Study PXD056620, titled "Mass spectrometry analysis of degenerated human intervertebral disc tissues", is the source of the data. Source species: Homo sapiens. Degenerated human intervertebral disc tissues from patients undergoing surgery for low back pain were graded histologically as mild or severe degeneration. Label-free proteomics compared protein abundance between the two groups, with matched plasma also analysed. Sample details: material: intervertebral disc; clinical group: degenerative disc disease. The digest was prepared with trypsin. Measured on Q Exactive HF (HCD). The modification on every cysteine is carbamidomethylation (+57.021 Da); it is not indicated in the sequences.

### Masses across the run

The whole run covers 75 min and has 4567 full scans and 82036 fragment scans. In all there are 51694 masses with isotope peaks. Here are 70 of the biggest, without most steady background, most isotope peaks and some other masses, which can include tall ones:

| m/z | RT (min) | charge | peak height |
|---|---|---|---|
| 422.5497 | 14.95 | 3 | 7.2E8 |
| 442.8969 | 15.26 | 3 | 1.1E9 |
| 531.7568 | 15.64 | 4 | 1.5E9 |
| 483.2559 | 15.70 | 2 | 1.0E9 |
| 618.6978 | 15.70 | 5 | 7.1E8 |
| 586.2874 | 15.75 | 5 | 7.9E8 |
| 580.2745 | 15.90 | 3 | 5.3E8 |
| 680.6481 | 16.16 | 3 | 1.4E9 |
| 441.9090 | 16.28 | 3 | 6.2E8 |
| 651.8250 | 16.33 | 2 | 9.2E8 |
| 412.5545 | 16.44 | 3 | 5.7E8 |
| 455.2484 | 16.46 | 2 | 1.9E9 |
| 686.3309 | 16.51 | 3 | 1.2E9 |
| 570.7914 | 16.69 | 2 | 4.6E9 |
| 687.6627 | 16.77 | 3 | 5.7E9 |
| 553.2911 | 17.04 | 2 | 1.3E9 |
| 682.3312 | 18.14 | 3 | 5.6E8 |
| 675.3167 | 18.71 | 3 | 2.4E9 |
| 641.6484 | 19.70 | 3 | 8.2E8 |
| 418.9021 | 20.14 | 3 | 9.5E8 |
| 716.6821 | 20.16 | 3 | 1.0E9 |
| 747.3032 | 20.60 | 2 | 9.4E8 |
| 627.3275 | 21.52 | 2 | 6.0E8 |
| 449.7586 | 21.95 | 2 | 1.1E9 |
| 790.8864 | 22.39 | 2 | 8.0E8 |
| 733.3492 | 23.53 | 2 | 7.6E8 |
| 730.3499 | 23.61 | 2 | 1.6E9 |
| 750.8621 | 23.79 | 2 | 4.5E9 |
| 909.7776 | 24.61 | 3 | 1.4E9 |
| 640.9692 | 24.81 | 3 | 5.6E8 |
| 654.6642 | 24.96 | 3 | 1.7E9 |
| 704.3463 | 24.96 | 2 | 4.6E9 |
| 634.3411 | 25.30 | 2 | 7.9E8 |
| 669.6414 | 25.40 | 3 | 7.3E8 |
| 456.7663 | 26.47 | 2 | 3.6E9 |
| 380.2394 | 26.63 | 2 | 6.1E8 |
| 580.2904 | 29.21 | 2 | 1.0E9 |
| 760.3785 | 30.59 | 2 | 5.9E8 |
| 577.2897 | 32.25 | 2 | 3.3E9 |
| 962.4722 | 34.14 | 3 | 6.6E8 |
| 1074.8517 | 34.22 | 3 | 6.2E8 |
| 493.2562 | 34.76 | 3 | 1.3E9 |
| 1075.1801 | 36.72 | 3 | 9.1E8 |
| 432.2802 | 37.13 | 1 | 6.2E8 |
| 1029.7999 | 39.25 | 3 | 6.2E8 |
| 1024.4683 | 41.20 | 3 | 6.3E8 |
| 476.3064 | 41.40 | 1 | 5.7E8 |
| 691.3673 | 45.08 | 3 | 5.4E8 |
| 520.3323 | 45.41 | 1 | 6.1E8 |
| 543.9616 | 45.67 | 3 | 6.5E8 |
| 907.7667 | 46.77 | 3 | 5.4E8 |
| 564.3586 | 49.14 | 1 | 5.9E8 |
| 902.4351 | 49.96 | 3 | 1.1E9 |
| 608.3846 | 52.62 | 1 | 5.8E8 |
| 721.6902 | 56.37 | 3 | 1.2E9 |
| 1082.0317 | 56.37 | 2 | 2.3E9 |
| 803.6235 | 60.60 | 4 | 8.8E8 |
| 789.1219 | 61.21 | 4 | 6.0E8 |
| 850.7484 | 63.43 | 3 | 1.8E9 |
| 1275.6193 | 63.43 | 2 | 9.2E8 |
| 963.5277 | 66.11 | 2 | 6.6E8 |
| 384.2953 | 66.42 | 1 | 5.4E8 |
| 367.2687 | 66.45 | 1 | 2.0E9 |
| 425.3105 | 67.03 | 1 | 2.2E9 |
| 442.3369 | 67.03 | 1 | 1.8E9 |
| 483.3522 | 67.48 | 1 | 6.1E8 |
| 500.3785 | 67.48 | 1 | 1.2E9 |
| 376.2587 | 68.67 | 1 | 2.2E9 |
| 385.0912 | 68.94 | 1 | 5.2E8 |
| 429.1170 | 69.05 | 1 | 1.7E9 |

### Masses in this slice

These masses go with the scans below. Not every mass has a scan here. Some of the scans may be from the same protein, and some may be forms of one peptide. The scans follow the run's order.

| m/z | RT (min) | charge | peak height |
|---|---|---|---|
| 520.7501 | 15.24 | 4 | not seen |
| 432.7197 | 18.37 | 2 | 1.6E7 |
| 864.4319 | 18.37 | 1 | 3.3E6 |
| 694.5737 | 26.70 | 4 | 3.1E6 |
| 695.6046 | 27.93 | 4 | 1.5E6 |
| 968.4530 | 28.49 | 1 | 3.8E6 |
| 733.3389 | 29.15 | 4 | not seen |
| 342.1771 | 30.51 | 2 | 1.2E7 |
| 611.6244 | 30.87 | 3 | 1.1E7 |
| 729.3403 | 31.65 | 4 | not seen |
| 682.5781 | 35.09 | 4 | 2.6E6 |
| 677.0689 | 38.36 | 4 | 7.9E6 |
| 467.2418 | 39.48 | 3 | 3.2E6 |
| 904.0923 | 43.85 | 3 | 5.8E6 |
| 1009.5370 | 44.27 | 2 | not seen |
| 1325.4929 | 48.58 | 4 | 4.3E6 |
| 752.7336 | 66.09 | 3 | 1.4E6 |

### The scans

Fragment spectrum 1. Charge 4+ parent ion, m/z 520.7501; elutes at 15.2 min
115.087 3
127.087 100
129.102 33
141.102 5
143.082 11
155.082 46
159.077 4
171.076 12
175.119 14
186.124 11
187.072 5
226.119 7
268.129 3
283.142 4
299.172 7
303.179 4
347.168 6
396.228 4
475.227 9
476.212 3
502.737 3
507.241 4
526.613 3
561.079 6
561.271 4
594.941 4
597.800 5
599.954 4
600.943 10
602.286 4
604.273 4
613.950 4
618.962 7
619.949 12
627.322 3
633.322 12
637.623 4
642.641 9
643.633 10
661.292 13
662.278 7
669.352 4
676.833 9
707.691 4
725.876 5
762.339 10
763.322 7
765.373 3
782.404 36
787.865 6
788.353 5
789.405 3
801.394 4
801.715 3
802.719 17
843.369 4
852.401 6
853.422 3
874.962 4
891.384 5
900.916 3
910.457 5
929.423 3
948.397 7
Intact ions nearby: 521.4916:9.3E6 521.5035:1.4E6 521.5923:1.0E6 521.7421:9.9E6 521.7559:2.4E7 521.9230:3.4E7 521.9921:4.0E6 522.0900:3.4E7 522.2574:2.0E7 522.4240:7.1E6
What it could be: {"GPAGPQGPRGDK[Methyl]GETGEQGDR": "75%", "GPAGPQGPRGD[Methyl]KGETGEQGDR": "5%", "GPAGPQGPR[Methyl]GDKGETGEQGDR": "5%"}
The peaks do not settle the modification site.
From: Collagen alpha-1(I) chain (COL1A1, P02452)
Explained peaks (best match):
y1+	175.119
y3+	347.168
y4+	475.227
y5+	604.273
y6+	661.292
y7+	762.339
y8+	891.384
y9+	948.397
y17+++	599.954
y18+++	618.962
y19+++	642.641
b2+	155.082
b3+	226.119
b4+	283.142
b9-NH3+	801.394
a2+	127.087
internal TG	159.077
internal GE	187.072

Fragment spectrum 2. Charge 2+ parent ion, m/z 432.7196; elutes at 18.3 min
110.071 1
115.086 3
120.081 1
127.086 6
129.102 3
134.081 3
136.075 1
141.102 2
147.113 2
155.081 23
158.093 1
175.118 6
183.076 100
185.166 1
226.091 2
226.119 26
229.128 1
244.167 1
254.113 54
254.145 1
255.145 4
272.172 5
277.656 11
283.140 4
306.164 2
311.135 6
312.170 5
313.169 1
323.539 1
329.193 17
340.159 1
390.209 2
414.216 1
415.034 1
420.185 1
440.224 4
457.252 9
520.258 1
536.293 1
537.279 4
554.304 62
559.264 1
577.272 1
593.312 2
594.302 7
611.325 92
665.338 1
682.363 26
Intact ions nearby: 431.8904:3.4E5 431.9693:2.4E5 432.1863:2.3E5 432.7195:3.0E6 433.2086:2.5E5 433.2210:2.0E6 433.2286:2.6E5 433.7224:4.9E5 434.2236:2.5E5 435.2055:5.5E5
What it could be: {"[Formyl]-GPAGPQGPR": "90%"}
From: Collagen alpha-1(I) chain (COL1A1, P02452)
Explained peaks:
y1+	175.118
y2+	272.172
y3+	329.193
y4+	457.252
y4++	229.128
y5+	554.304
y5++	277.656
y6+	611.325
y6++	306.164
y7+	682.363
y8++	390.209
b2+	183.076
b3+	254.113
b4+	311.135
y1-NH3+	158.093
y2-NH3+	255.145
y3-NH3+	312.170
y4-NH3+	440.224
y5-NH3+	537.279
y6-NH3+	594.302
y7-NH3+	665.338
a2+	155.081
a3+	226.119
a4+	283.140
internal GPQG	340.159

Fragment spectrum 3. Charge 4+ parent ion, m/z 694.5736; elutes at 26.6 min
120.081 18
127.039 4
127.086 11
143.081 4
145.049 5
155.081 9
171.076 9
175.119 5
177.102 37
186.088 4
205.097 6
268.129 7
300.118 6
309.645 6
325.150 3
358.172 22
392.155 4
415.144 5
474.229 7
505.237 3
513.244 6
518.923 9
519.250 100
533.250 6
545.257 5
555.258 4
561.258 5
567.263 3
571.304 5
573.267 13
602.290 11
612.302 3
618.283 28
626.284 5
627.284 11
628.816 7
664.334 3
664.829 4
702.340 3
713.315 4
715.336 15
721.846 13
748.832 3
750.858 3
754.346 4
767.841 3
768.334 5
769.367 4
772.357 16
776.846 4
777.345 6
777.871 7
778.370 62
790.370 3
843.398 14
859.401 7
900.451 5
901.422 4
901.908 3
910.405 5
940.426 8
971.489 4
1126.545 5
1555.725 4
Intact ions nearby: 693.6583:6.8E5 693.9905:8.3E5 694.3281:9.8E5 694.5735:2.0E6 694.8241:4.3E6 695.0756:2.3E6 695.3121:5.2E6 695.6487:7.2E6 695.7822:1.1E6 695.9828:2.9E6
What it could be: {"QGPSGASGERGPP[Oxidation]GPM[Oxidation]GPP[Oxidation]GLAGPP[Oxidation]GESGR": "15%", "QGPSGASGERGPP[Oxidation]GP[Oxidation]MGPP[Oxidation]GLAGPP[Oxidation]GESGR": "15%"}
The peaks do not settle the modification site.
From: Collagen alpha-1(I) chain (COL1A1, P02452), if the peptide is right
Explained peaks (best match):
y1+	175.119
y5+	505.237
y6+	618.283
y6++	309.645
y7+	715.336
y7++	358.172
y8+	772.357
y9+	843.398
y12+	1126.545
y13++	612.302
b2+	186.088
b14++	626.284
b17++	776.846
b20++	910.405
y8-H2O+	754.346
y12-NH3++	555.258
b17-H2O++	767.841
b17-NH3++	768.334
internal GPP[Oxidation]	268.129
internal P[Oxidation]GE	300.118
internal GPP[Oxidation]G	325.150
b17++ isotope	777.345

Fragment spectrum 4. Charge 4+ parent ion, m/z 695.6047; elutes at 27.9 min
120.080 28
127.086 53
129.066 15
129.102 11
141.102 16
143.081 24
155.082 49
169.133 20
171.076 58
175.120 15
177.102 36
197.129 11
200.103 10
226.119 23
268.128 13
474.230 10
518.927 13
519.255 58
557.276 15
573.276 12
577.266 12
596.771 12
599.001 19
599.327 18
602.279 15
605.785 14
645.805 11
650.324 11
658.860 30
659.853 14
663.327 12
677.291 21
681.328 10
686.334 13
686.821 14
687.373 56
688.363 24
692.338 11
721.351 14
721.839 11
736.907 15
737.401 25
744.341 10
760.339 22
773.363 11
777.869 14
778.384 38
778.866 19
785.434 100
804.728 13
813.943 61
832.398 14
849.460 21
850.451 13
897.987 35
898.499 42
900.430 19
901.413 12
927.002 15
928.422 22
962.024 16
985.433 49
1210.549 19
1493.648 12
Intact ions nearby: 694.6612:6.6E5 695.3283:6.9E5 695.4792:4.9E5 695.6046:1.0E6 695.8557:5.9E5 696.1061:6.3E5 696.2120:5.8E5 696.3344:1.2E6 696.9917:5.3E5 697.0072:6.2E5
What it could be: {"SGDRGETGPAGPAGPVGPVGARGPAGPQGPR": "90%"}
From: Collagen alpha-1(I) chain (COL1A1, P02452)
Explained peaks:
y1+	175.120
y14++	658.860
y15++	687.373
y16++	736.907
y17++	785.434
y18++	813.943
y19++	849.460
y20++	897.987
y20+++	599.001
y22++	962.024
b10+	928.422
b11+	985.433
b13++	577.266
b14+	1210.549
b14++	605.785
b14-H2O++	596.771
internal GPA	226.119

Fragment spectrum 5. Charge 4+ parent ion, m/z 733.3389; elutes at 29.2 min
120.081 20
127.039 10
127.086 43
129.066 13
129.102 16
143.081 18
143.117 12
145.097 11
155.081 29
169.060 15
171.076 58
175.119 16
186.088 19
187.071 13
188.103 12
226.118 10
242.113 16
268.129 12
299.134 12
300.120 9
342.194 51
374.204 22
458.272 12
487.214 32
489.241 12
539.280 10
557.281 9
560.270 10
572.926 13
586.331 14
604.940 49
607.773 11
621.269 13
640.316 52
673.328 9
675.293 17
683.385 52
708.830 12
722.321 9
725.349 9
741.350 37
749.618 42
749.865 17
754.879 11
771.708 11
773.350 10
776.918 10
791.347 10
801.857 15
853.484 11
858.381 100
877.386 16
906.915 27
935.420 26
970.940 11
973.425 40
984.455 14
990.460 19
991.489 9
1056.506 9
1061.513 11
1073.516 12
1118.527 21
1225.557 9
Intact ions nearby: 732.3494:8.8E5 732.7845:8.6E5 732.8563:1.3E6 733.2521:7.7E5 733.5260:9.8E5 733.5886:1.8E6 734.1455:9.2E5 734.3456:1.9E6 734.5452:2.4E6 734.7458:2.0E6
What it could be: {"GP[Oxidation]PGPMGPP[Oxidation]GLAGPP[Oxidation]GESGREGAP[Oxidation]GAEGSP[Oxidation]GR": "15%", "GPP[Oxidation]GPMGP[Oxidation]PGLAGPP[Oxidation]GESGREGAP[Oxidation]GAEGSP[Oxidation]GR": "15%"}
The peaks do not settle the modification site.
From: Collagen alpha-1(I) chain (COL1A1, P02452), if the peptide is right
Explained peaks (best match):
y1+	175.119
y5+	489.241
y15++	708.830
y16++	773.350
y17++	801.857
y18++	858.381
y19++	906.915
y19+++	604.940
y20++	935.420
y21++	970.940
b2+	171.076
b3+	268.129
b10+	877.386
b11+	990.460
b12+	1061.513
b13+	1118.527
a2+	143.081
internal AGP	226.118
internal GAP[Oxidation]	242.113
internal GAP[Oxidation]G	299.134
internal P[Oxidation]GE	300.120

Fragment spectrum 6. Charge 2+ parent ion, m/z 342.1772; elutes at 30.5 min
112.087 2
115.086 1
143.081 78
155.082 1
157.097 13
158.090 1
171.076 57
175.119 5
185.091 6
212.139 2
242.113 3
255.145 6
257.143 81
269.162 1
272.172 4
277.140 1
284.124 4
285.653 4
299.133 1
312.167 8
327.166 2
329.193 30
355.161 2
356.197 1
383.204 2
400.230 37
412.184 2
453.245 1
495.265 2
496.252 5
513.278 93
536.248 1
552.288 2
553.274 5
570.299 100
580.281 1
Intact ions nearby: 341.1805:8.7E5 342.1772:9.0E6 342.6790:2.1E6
What it could be: {"[Acetyl]-AGPGSPR": "60%", "[Acetyl]-AGPSGPR": "35%"}
The order of two neighbouring residues is in doubt.
From: Coiled-coil domain-containing protein 137 (CCDC137, Q6PK04) (or a close relative), if the peptide is right
Explained peaks (best match):
y1+	175.119
y2+	272.172
y5+	513.278
y5++	257.143
y6+	570.299
y6++	285.653
b2+	171.076
b5+	412.184
y1-NH3+	158.090
y2-NH3+	255.145
y5-H2O+	495.265
y5-NH3+	496.252
y6-H2O+	552.288
y6-NH3+	553.274
y6-NH3++	277.140
a2+	143.081
internal GP	155.082
internal SP-CO	157.097
internal SP	185.091
internal PGS	242.113
internal GPGS	299.133
immonium R-NH3	112.087

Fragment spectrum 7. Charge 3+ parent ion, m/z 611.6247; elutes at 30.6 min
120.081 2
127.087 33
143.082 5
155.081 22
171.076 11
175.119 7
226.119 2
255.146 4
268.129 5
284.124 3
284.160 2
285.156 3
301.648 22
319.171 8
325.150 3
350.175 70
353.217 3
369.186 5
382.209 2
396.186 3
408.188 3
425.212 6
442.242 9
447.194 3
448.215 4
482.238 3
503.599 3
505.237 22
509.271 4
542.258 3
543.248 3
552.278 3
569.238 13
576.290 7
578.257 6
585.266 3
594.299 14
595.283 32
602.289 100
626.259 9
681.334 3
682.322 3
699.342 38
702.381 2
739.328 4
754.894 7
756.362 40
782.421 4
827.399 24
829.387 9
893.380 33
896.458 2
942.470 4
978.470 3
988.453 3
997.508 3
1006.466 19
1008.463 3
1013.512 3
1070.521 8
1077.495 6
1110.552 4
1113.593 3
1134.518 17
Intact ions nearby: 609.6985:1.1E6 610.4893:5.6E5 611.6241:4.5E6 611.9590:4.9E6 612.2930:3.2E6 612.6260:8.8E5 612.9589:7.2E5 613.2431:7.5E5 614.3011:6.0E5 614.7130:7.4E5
What it could be: {"GPP[Oxidation]GPM[Oxidation]GPP[Oxidation]GLAGPPGESGR": "40%", "GPP[Oxidation]GP[Oxidation]MGPP[Oxidation]GLAGPPGESGR": "25%"}
The peaks do not settle the modification site.
From: Collagen alpha-1(I) chain (COL1A1, P02452), if the peptide is right
Explained peaks (best match):
y1+	175.119
y3+	319.171
y4+	448.215
y5+	505.237
y6+	602.289
y6++	301.648
y7+	699.342
y7++	350.175
y8+	756.362
y9+	827.399
y11+	997.508
y12+	1110.552
b2+	155.081
b3+	268.129
b4+	325.150
b6+	569.238
b7+	626.259
b10+	893.380
b11+	1006.466
b12+	1077.495
b13+	1134.518
y6-NH3+	585.266
y7-H2O+	681.334
b10-CH4SO+	829.387
b11-CH4SO+	942.470
b11-H2O+	988.453
b13-CH4SO+	1070.521
a2+	127.087
a11+	978.470
internal P[Oxidation]G-CO	143.082
internal P[Oxidation]G	171.076
internal AGP	226.119
internal PGE	284.124
internal P[Oxidation]GL	284.160
internal PP[Oxidation]GLAG	509.271

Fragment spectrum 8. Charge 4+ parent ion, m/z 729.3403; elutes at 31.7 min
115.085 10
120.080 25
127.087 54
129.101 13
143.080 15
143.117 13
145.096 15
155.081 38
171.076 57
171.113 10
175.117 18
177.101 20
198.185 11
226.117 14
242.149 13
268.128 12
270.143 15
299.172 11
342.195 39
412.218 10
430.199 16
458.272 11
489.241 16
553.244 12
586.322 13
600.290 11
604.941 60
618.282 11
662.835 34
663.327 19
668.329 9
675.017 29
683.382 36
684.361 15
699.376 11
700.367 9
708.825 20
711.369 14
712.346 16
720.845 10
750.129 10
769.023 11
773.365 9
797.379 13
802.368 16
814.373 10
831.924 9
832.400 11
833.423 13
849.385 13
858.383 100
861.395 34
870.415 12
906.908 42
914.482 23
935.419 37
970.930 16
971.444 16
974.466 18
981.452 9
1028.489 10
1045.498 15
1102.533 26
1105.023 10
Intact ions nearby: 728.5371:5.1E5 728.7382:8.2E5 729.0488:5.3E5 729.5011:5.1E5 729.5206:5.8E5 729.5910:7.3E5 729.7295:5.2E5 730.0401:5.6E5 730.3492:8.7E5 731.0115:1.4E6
What it could be: {"GPP[Oxidation]GPMGPPGLAGPP[Oxidation]GESGREGAP[Oxidation]GAEGSP[Oxidation]GR": "30%", "GPPGPMGPP[Oxidation]GLAGPP[Oxidation]GESGREGAP[Oxidation]GAEGSP[Oxidation]GR": "5%"}
The peaks do not settle the modification site.
From: Collagen alpha-1(I) chain (COL1A1, P02452), if the peptide is right
Explained peaks (best match):
y1+	175.117
y5+	489.241
y6+	618.282
y9++	430.199
y15++	708.825
y18++	858.383
y19++	906.908
y19+++	604.941
y20++	935.419
y21++	970.930
y25+++	769.023
b2+	155.081
b3+	268.128
b6+	553.244
b10+	861.395
b11+	974.466
b13+	1102.533
b23++	1028.489
y18-H2O++	849.385
a2+	127.087
internal P[Oxidation]G-CO	143.080
internal GL-CO	143.117
internal P[Oxidation]G	171.076
internal GL	171.113
internal AGP	226.117
internal GLA	242.149
internal GLAG	299.172

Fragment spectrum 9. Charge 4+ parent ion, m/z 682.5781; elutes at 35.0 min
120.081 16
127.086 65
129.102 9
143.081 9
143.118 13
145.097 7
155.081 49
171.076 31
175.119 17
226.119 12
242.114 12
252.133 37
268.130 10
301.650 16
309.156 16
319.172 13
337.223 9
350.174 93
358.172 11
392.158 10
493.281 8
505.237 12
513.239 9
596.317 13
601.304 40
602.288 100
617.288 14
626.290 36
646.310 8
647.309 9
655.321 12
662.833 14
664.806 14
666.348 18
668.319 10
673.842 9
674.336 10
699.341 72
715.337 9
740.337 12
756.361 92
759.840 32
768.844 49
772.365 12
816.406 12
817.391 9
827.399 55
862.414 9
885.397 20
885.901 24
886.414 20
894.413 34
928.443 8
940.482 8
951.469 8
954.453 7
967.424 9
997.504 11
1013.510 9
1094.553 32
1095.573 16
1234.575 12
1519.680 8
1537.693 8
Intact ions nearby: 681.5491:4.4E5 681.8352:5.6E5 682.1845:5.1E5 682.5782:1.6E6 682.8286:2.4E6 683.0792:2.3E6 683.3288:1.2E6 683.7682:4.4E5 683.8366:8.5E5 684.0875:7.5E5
What it could be: {"QGPSGASGERGPPGPM[Oxidation]GPPGLAGPPGESGR": "70%", "QGPSGASGERGPP[Oxidation]GPMGPPGLAGPPGESGR": "15%"}
The peaks do not settle the modification site.
From: Collagen alpha-1(I) chain (COL1A1, P02452)
Explained peaks (best match):
y1+	175.119
y3+	319.172
y5+	505.237
y6+	602.288
y6++	301.650
y7+	699.341
y7++	350.174
y8+	756.361
y9+	827.399
y10+	940.482
y11+	997.504
y12+	1094.553
b16++	740.337
b17++	768.844
b20++	894.413
b11-NH3+	967.424
b17-H2O++	759.840
b20-H2O++	885.397
b20-NH3++	885.901
internal GP-CO	127.086
internal GP	155.081
internal AGP	226.119
internal GPS	242.114
internal GPP	252.133
internal GPPG	309.156

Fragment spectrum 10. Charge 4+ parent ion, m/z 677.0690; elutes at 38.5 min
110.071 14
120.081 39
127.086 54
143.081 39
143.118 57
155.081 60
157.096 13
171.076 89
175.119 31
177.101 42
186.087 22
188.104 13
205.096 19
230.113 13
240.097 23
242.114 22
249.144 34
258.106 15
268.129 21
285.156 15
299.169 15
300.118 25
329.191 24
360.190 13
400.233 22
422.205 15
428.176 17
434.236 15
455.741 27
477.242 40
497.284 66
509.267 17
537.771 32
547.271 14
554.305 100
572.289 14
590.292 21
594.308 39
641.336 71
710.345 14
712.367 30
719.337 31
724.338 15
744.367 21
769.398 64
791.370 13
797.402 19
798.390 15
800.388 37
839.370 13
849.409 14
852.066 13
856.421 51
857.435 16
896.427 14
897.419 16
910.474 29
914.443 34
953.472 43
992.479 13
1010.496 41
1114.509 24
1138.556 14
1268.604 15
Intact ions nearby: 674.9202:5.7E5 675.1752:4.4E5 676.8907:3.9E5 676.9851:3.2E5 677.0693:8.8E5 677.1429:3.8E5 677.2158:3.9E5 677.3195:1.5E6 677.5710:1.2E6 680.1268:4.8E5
What it could be: {"GFSGLQGPP[Oxidation]GPP[Oxidation]GSP[Oxidation]GEQGPSGASGPAGPR": "65%"}
From: Collagen alpha-1(I) chain (COL1A1, P02452), if the peptide is right
Explained peaks:
y1+	175.119
y3+	329.191
y4+	400.233
y5+	497.284
y5++	249.144
y6+	554.305
y7+	641.336
y8+	712.367
y9+	769.398
y10+	856.421
y11+	953.472
y11++	477.242
y12+	1010.496
y13+	1138.556
y16++	719.337
y18++	791.370
y20++	896.427
b2+	205.096
b6+	590.292
b8+	744.367
b10+	914.443
b14+	1268.604
y12-H2O+	992.479
y16-H2O++	710.345
y19-NH3++	839.370
b6-H2O+	572.289
b10-NH3+	897.419
a2+	177.101
internal GP-CO	127.086
internal P[Oxidation]G-CO	143.081
internal GP	155.081
internal P[Oxidation]G	171.076
internal QG	186.087
internal EQ-CO	230.113
internal EQ-H2O	240.097
internal GPS	242.114
internal EQ	258.106
internal GPP[Oxidation]	268.129
internal GLQ	299.169
internal P[Oxidation]GE	300.118
internal P[Oxidation]GEQ	428.176
immonium F	120.081

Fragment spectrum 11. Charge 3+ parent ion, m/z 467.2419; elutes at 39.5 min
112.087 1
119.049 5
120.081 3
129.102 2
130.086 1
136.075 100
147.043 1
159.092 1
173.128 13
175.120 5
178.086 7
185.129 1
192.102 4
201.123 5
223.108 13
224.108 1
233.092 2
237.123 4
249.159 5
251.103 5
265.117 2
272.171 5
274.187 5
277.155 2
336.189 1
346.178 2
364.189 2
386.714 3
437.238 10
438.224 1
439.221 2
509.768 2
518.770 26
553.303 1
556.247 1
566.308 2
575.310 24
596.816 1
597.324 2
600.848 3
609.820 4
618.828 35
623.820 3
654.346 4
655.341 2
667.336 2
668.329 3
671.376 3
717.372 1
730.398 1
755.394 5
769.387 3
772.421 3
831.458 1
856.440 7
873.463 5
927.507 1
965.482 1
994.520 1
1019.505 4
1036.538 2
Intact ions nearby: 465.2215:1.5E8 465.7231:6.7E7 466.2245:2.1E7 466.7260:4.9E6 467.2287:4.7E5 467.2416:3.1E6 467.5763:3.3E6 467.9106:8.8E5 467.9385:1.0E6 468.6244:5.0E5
What it could be: {"YSLYTTGWRPR": "99%"}
From: EMILIN-3 (EMILIN3, Q9NT22)
Explained peaks:
y1+	175.120
y2+	272.171
y5+	671.376
y5++	336.189
y6+	772.421
y6++	386.714
y7+	873.463
y7++	437.238
y8+	1036.538
y8++	518.770
y9++	575.310
y10++	618.828
b2+	251.103
b3+	364.189
y4-NH3+	597.324
y5-NH3+	654.346
y6-NH3+	755.394
y7-NH3+	856.440
y8-NH3+	1019.505
y8-H2O++	509.768
y9-H2O++	566.308
y10-H2O++	609.820
b2-H2O+	233.092
b3-H2O+	346.178
a2+	223.108
internal SL-CO	173.128
internal SL	201.123
internal YT-CO	237.123
internal LY-CO	249.159
internal YT	265.117
internal LY	277.155
immonium R-NH3	112.087
immonium Y	136.075
immonium W	159.092

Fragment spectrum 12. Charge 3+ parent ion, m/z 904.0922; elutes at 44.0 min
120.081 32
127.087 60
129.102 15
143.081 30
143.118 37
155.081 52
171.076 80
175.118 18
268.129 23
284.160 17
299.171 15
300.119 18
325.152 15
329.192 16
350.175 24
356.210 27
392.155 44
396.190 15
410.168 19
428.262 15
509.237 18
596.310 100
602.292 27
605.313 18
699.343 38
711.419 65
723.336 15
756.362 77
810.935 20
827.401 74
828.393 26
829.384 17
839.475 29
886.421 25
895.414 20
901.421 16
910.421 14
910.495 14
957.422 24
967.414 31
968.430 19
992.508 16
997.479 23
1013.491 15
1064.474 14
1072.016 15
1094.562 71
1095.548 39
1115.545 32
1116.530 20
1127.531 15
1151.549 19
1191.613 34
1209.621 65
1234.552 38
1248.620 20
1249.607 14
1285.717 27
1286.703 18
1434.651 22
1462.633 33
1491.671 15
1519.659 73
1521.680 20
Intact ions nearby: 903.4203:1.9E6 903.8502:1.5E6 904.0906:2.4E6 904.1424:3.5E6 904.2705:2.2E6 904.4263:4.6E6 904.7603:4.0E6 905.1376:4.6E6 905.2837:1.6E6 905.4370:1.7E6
What it could be: {"[Gln->pyro-Glu]-QGPSGASGERGPPGPM[Oxidation]GPPGLAGPPGESGR": "50%", "[Gln->pyro-Glu]-QGPSGASGERGPP[Oxidation]GPMGPPGLAGPPGESGR": "40%"}
The peaks do not settle the modification site.
From: Collagen alpha-1(I) chain (COL1A1, P02452)
Explained peaks (best match):
y1+	175.118
y6+	602.292
y7+	699.343
y7++	350.175
y8+	756.362
y9+	827.401
y12+	1094.562
y13+	1191.613
y13++	596.310
y14+	1248.620
y23++	1072.016
y24++	1115.545
b5+	410.168
b11+	967.414
b12+	1064.474
b16+	1462.633
b17+	1519.659
b5-H2O+	392.155
b23-H2O++	997.479
a16+	1434.651
a17+	1491.671
internal GLAG	299.171

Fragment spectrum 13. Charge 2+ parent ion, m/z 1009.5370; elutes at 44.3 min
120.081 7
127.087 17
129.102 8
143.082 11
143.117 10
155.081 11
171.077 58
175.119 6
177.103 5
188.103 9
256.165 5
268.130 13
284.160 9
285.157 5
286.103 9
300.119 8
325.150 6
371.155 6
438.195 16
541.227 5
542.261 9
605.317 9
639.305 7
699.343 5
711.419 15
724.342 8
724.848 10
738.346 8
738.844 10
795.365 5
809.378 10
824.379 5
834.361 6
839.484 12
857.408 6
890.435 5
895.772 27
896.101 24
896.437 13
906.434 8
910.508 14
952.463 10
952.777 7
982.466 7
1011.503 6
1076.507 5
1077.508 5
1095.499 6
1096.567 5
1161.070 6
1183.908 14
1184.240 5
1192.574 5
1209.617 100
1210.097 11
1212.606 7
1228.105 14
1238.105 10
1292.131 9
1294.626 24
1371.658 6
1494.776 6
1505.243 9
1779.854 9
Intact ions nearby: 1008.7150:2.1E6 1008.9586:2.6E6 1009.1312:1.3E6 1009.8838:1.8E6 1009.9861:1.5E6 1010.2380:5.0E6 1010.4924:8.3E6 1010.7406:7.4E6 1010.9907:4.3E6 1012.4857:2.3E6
What it could be: no reliable match

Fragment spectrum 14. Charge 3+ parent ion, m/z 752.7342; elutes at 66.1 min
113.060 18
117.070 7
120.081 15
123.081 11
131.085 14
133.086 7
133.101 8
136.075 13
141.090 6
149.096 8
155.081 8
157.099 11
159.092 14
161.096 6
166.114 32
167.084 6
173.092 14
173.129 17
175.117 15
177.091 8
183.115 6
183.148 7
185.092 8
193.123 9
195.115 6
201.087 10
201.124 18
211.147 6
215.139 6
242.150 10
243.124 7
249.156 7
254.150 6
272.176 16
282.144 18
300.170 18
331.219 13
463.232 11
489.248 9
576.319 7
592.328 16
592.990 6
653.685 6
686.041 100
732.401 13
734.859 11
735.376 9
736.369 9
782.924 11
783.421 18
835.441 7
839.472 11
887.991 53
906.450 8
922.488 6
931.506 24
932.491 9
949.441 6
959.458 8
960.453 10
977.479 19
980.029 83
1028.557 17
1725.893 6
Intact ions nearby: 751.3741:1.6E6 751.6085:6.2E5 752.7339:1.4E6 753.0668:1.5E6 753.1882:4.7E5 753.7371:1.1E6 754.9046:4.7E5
What it could be: {"EAPPSPLTSLALLEEYVDRR": "90%"}
From: EMILIN-3 (EMILIN3, Q9NT22)
Explained peaks:
y1+	175.117
y2+	331.219
y2++	166.114
y12++	732.401
y13++	782.924
y14++	839.472
y15++	887.991
y16++	931.506
y17++	980.029
y18++	1028.557
y18+++	686.041
b2+	201.087
y7-NH3+	949.441
y16-H2O++	922.488
a2+	173.092
internal PPS	282.144
immonium Y	136.075
y13++ isotope	783.421

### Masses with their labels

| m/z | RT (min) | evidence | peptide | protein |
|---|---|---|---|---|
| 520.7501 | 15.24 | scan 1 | GPAGPQGPRGDK[Methyl]GETGEQGDR (site uncertain) | COL1A1 |
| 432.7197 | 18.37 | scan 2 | [Formyl]-GPAGPQGPR | COL1A1 |
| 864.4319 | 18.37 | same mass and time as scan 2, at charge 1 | [Formyl]-GPAGPQGPR | COL1A1 |
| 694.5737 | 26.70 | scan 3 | QGPSGASGERGPP[Oxidation]GPM[Oxidation]GPP[Oxidation]GLAGPP[Oxidation]GESGR (only a guess) | COL1A1, if the peptide is right |
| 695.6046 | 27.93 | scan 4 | SGDRGETGPAGPAGPVGPVGARGPAGPQGPR | COL1A1 |
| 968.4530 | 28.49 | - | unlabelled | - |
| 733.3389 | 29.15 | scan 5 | GP[Oxidation]PGPMGPP[Oxidation]GLAGPP[Oxidation]GESGREGAP[Oxidation]GAEGSP[Oxidation]GR (only a guess) | COL1A1, if the peptide is right |
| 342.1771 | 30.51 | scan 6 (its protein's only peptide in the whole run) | [Acetyl]-AGPGSPR (uncertain) | CCDC137 (or a close relative), if the peptide is right (rests on one peptide) |
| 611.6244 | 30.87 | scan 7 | GPP[Oxidation]GPM[Oxidation]GPP[Oxidation]GLAGPPGESGR (only a guess) | COL1A1, if the peptide is right |
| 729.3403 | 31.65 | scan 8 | GPP[Oxidation]GPMGPPGLAGPP[Oxidation]GESGREGAP[Oxidation]GAEGSP[Oxidation]GR (only a guess) | COL1A1, if the peptide is right |
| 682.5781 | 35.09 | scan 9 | QGPSGASGERGPPGPM[Oxidation]GPPGLAGPPGESGR (site uncertain) | COL1A1 |
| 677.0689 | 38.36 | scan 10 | GFSGLQGPP[Oxidation]GPP[Oxidation]GSP[Oxidation]GEQGPSGASGPAGPR (uncertain) | COL1A1, if the peptide is right |
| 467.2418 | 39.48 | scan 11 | YSLYTTGWRPR | EMILIN3 |
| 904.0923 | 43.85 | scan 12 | [Gln->pyro-Glu]-QGPSGASGERGPPGPM[Oxidation]GPPGLAGPPGESGR (site uncertain) | COL1A1 |
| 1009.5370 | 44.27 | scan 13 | unlabelled | - |
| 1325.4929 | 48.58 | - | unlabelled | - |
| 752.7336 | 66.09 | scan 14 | EAPPSPLTSLALLEEYVDRR | EMILIN3 |

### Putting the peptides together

- Scans 1, 2, 4, 9 and 12: 4 peptides of Collagen alpha-1(I) chain (COL1A1, P02452). These scans cover residues 985-1014 and 1063-1105 of its 1464 residues. Scans 3, 5, 7, 8 and 10 may belong here too.
- Scans 11 and 14: 2 peptides of EMILIN-3 (EMILIN3, Q9NT22). These scans cover residues 39-49 and 288-307 of its 766 residues.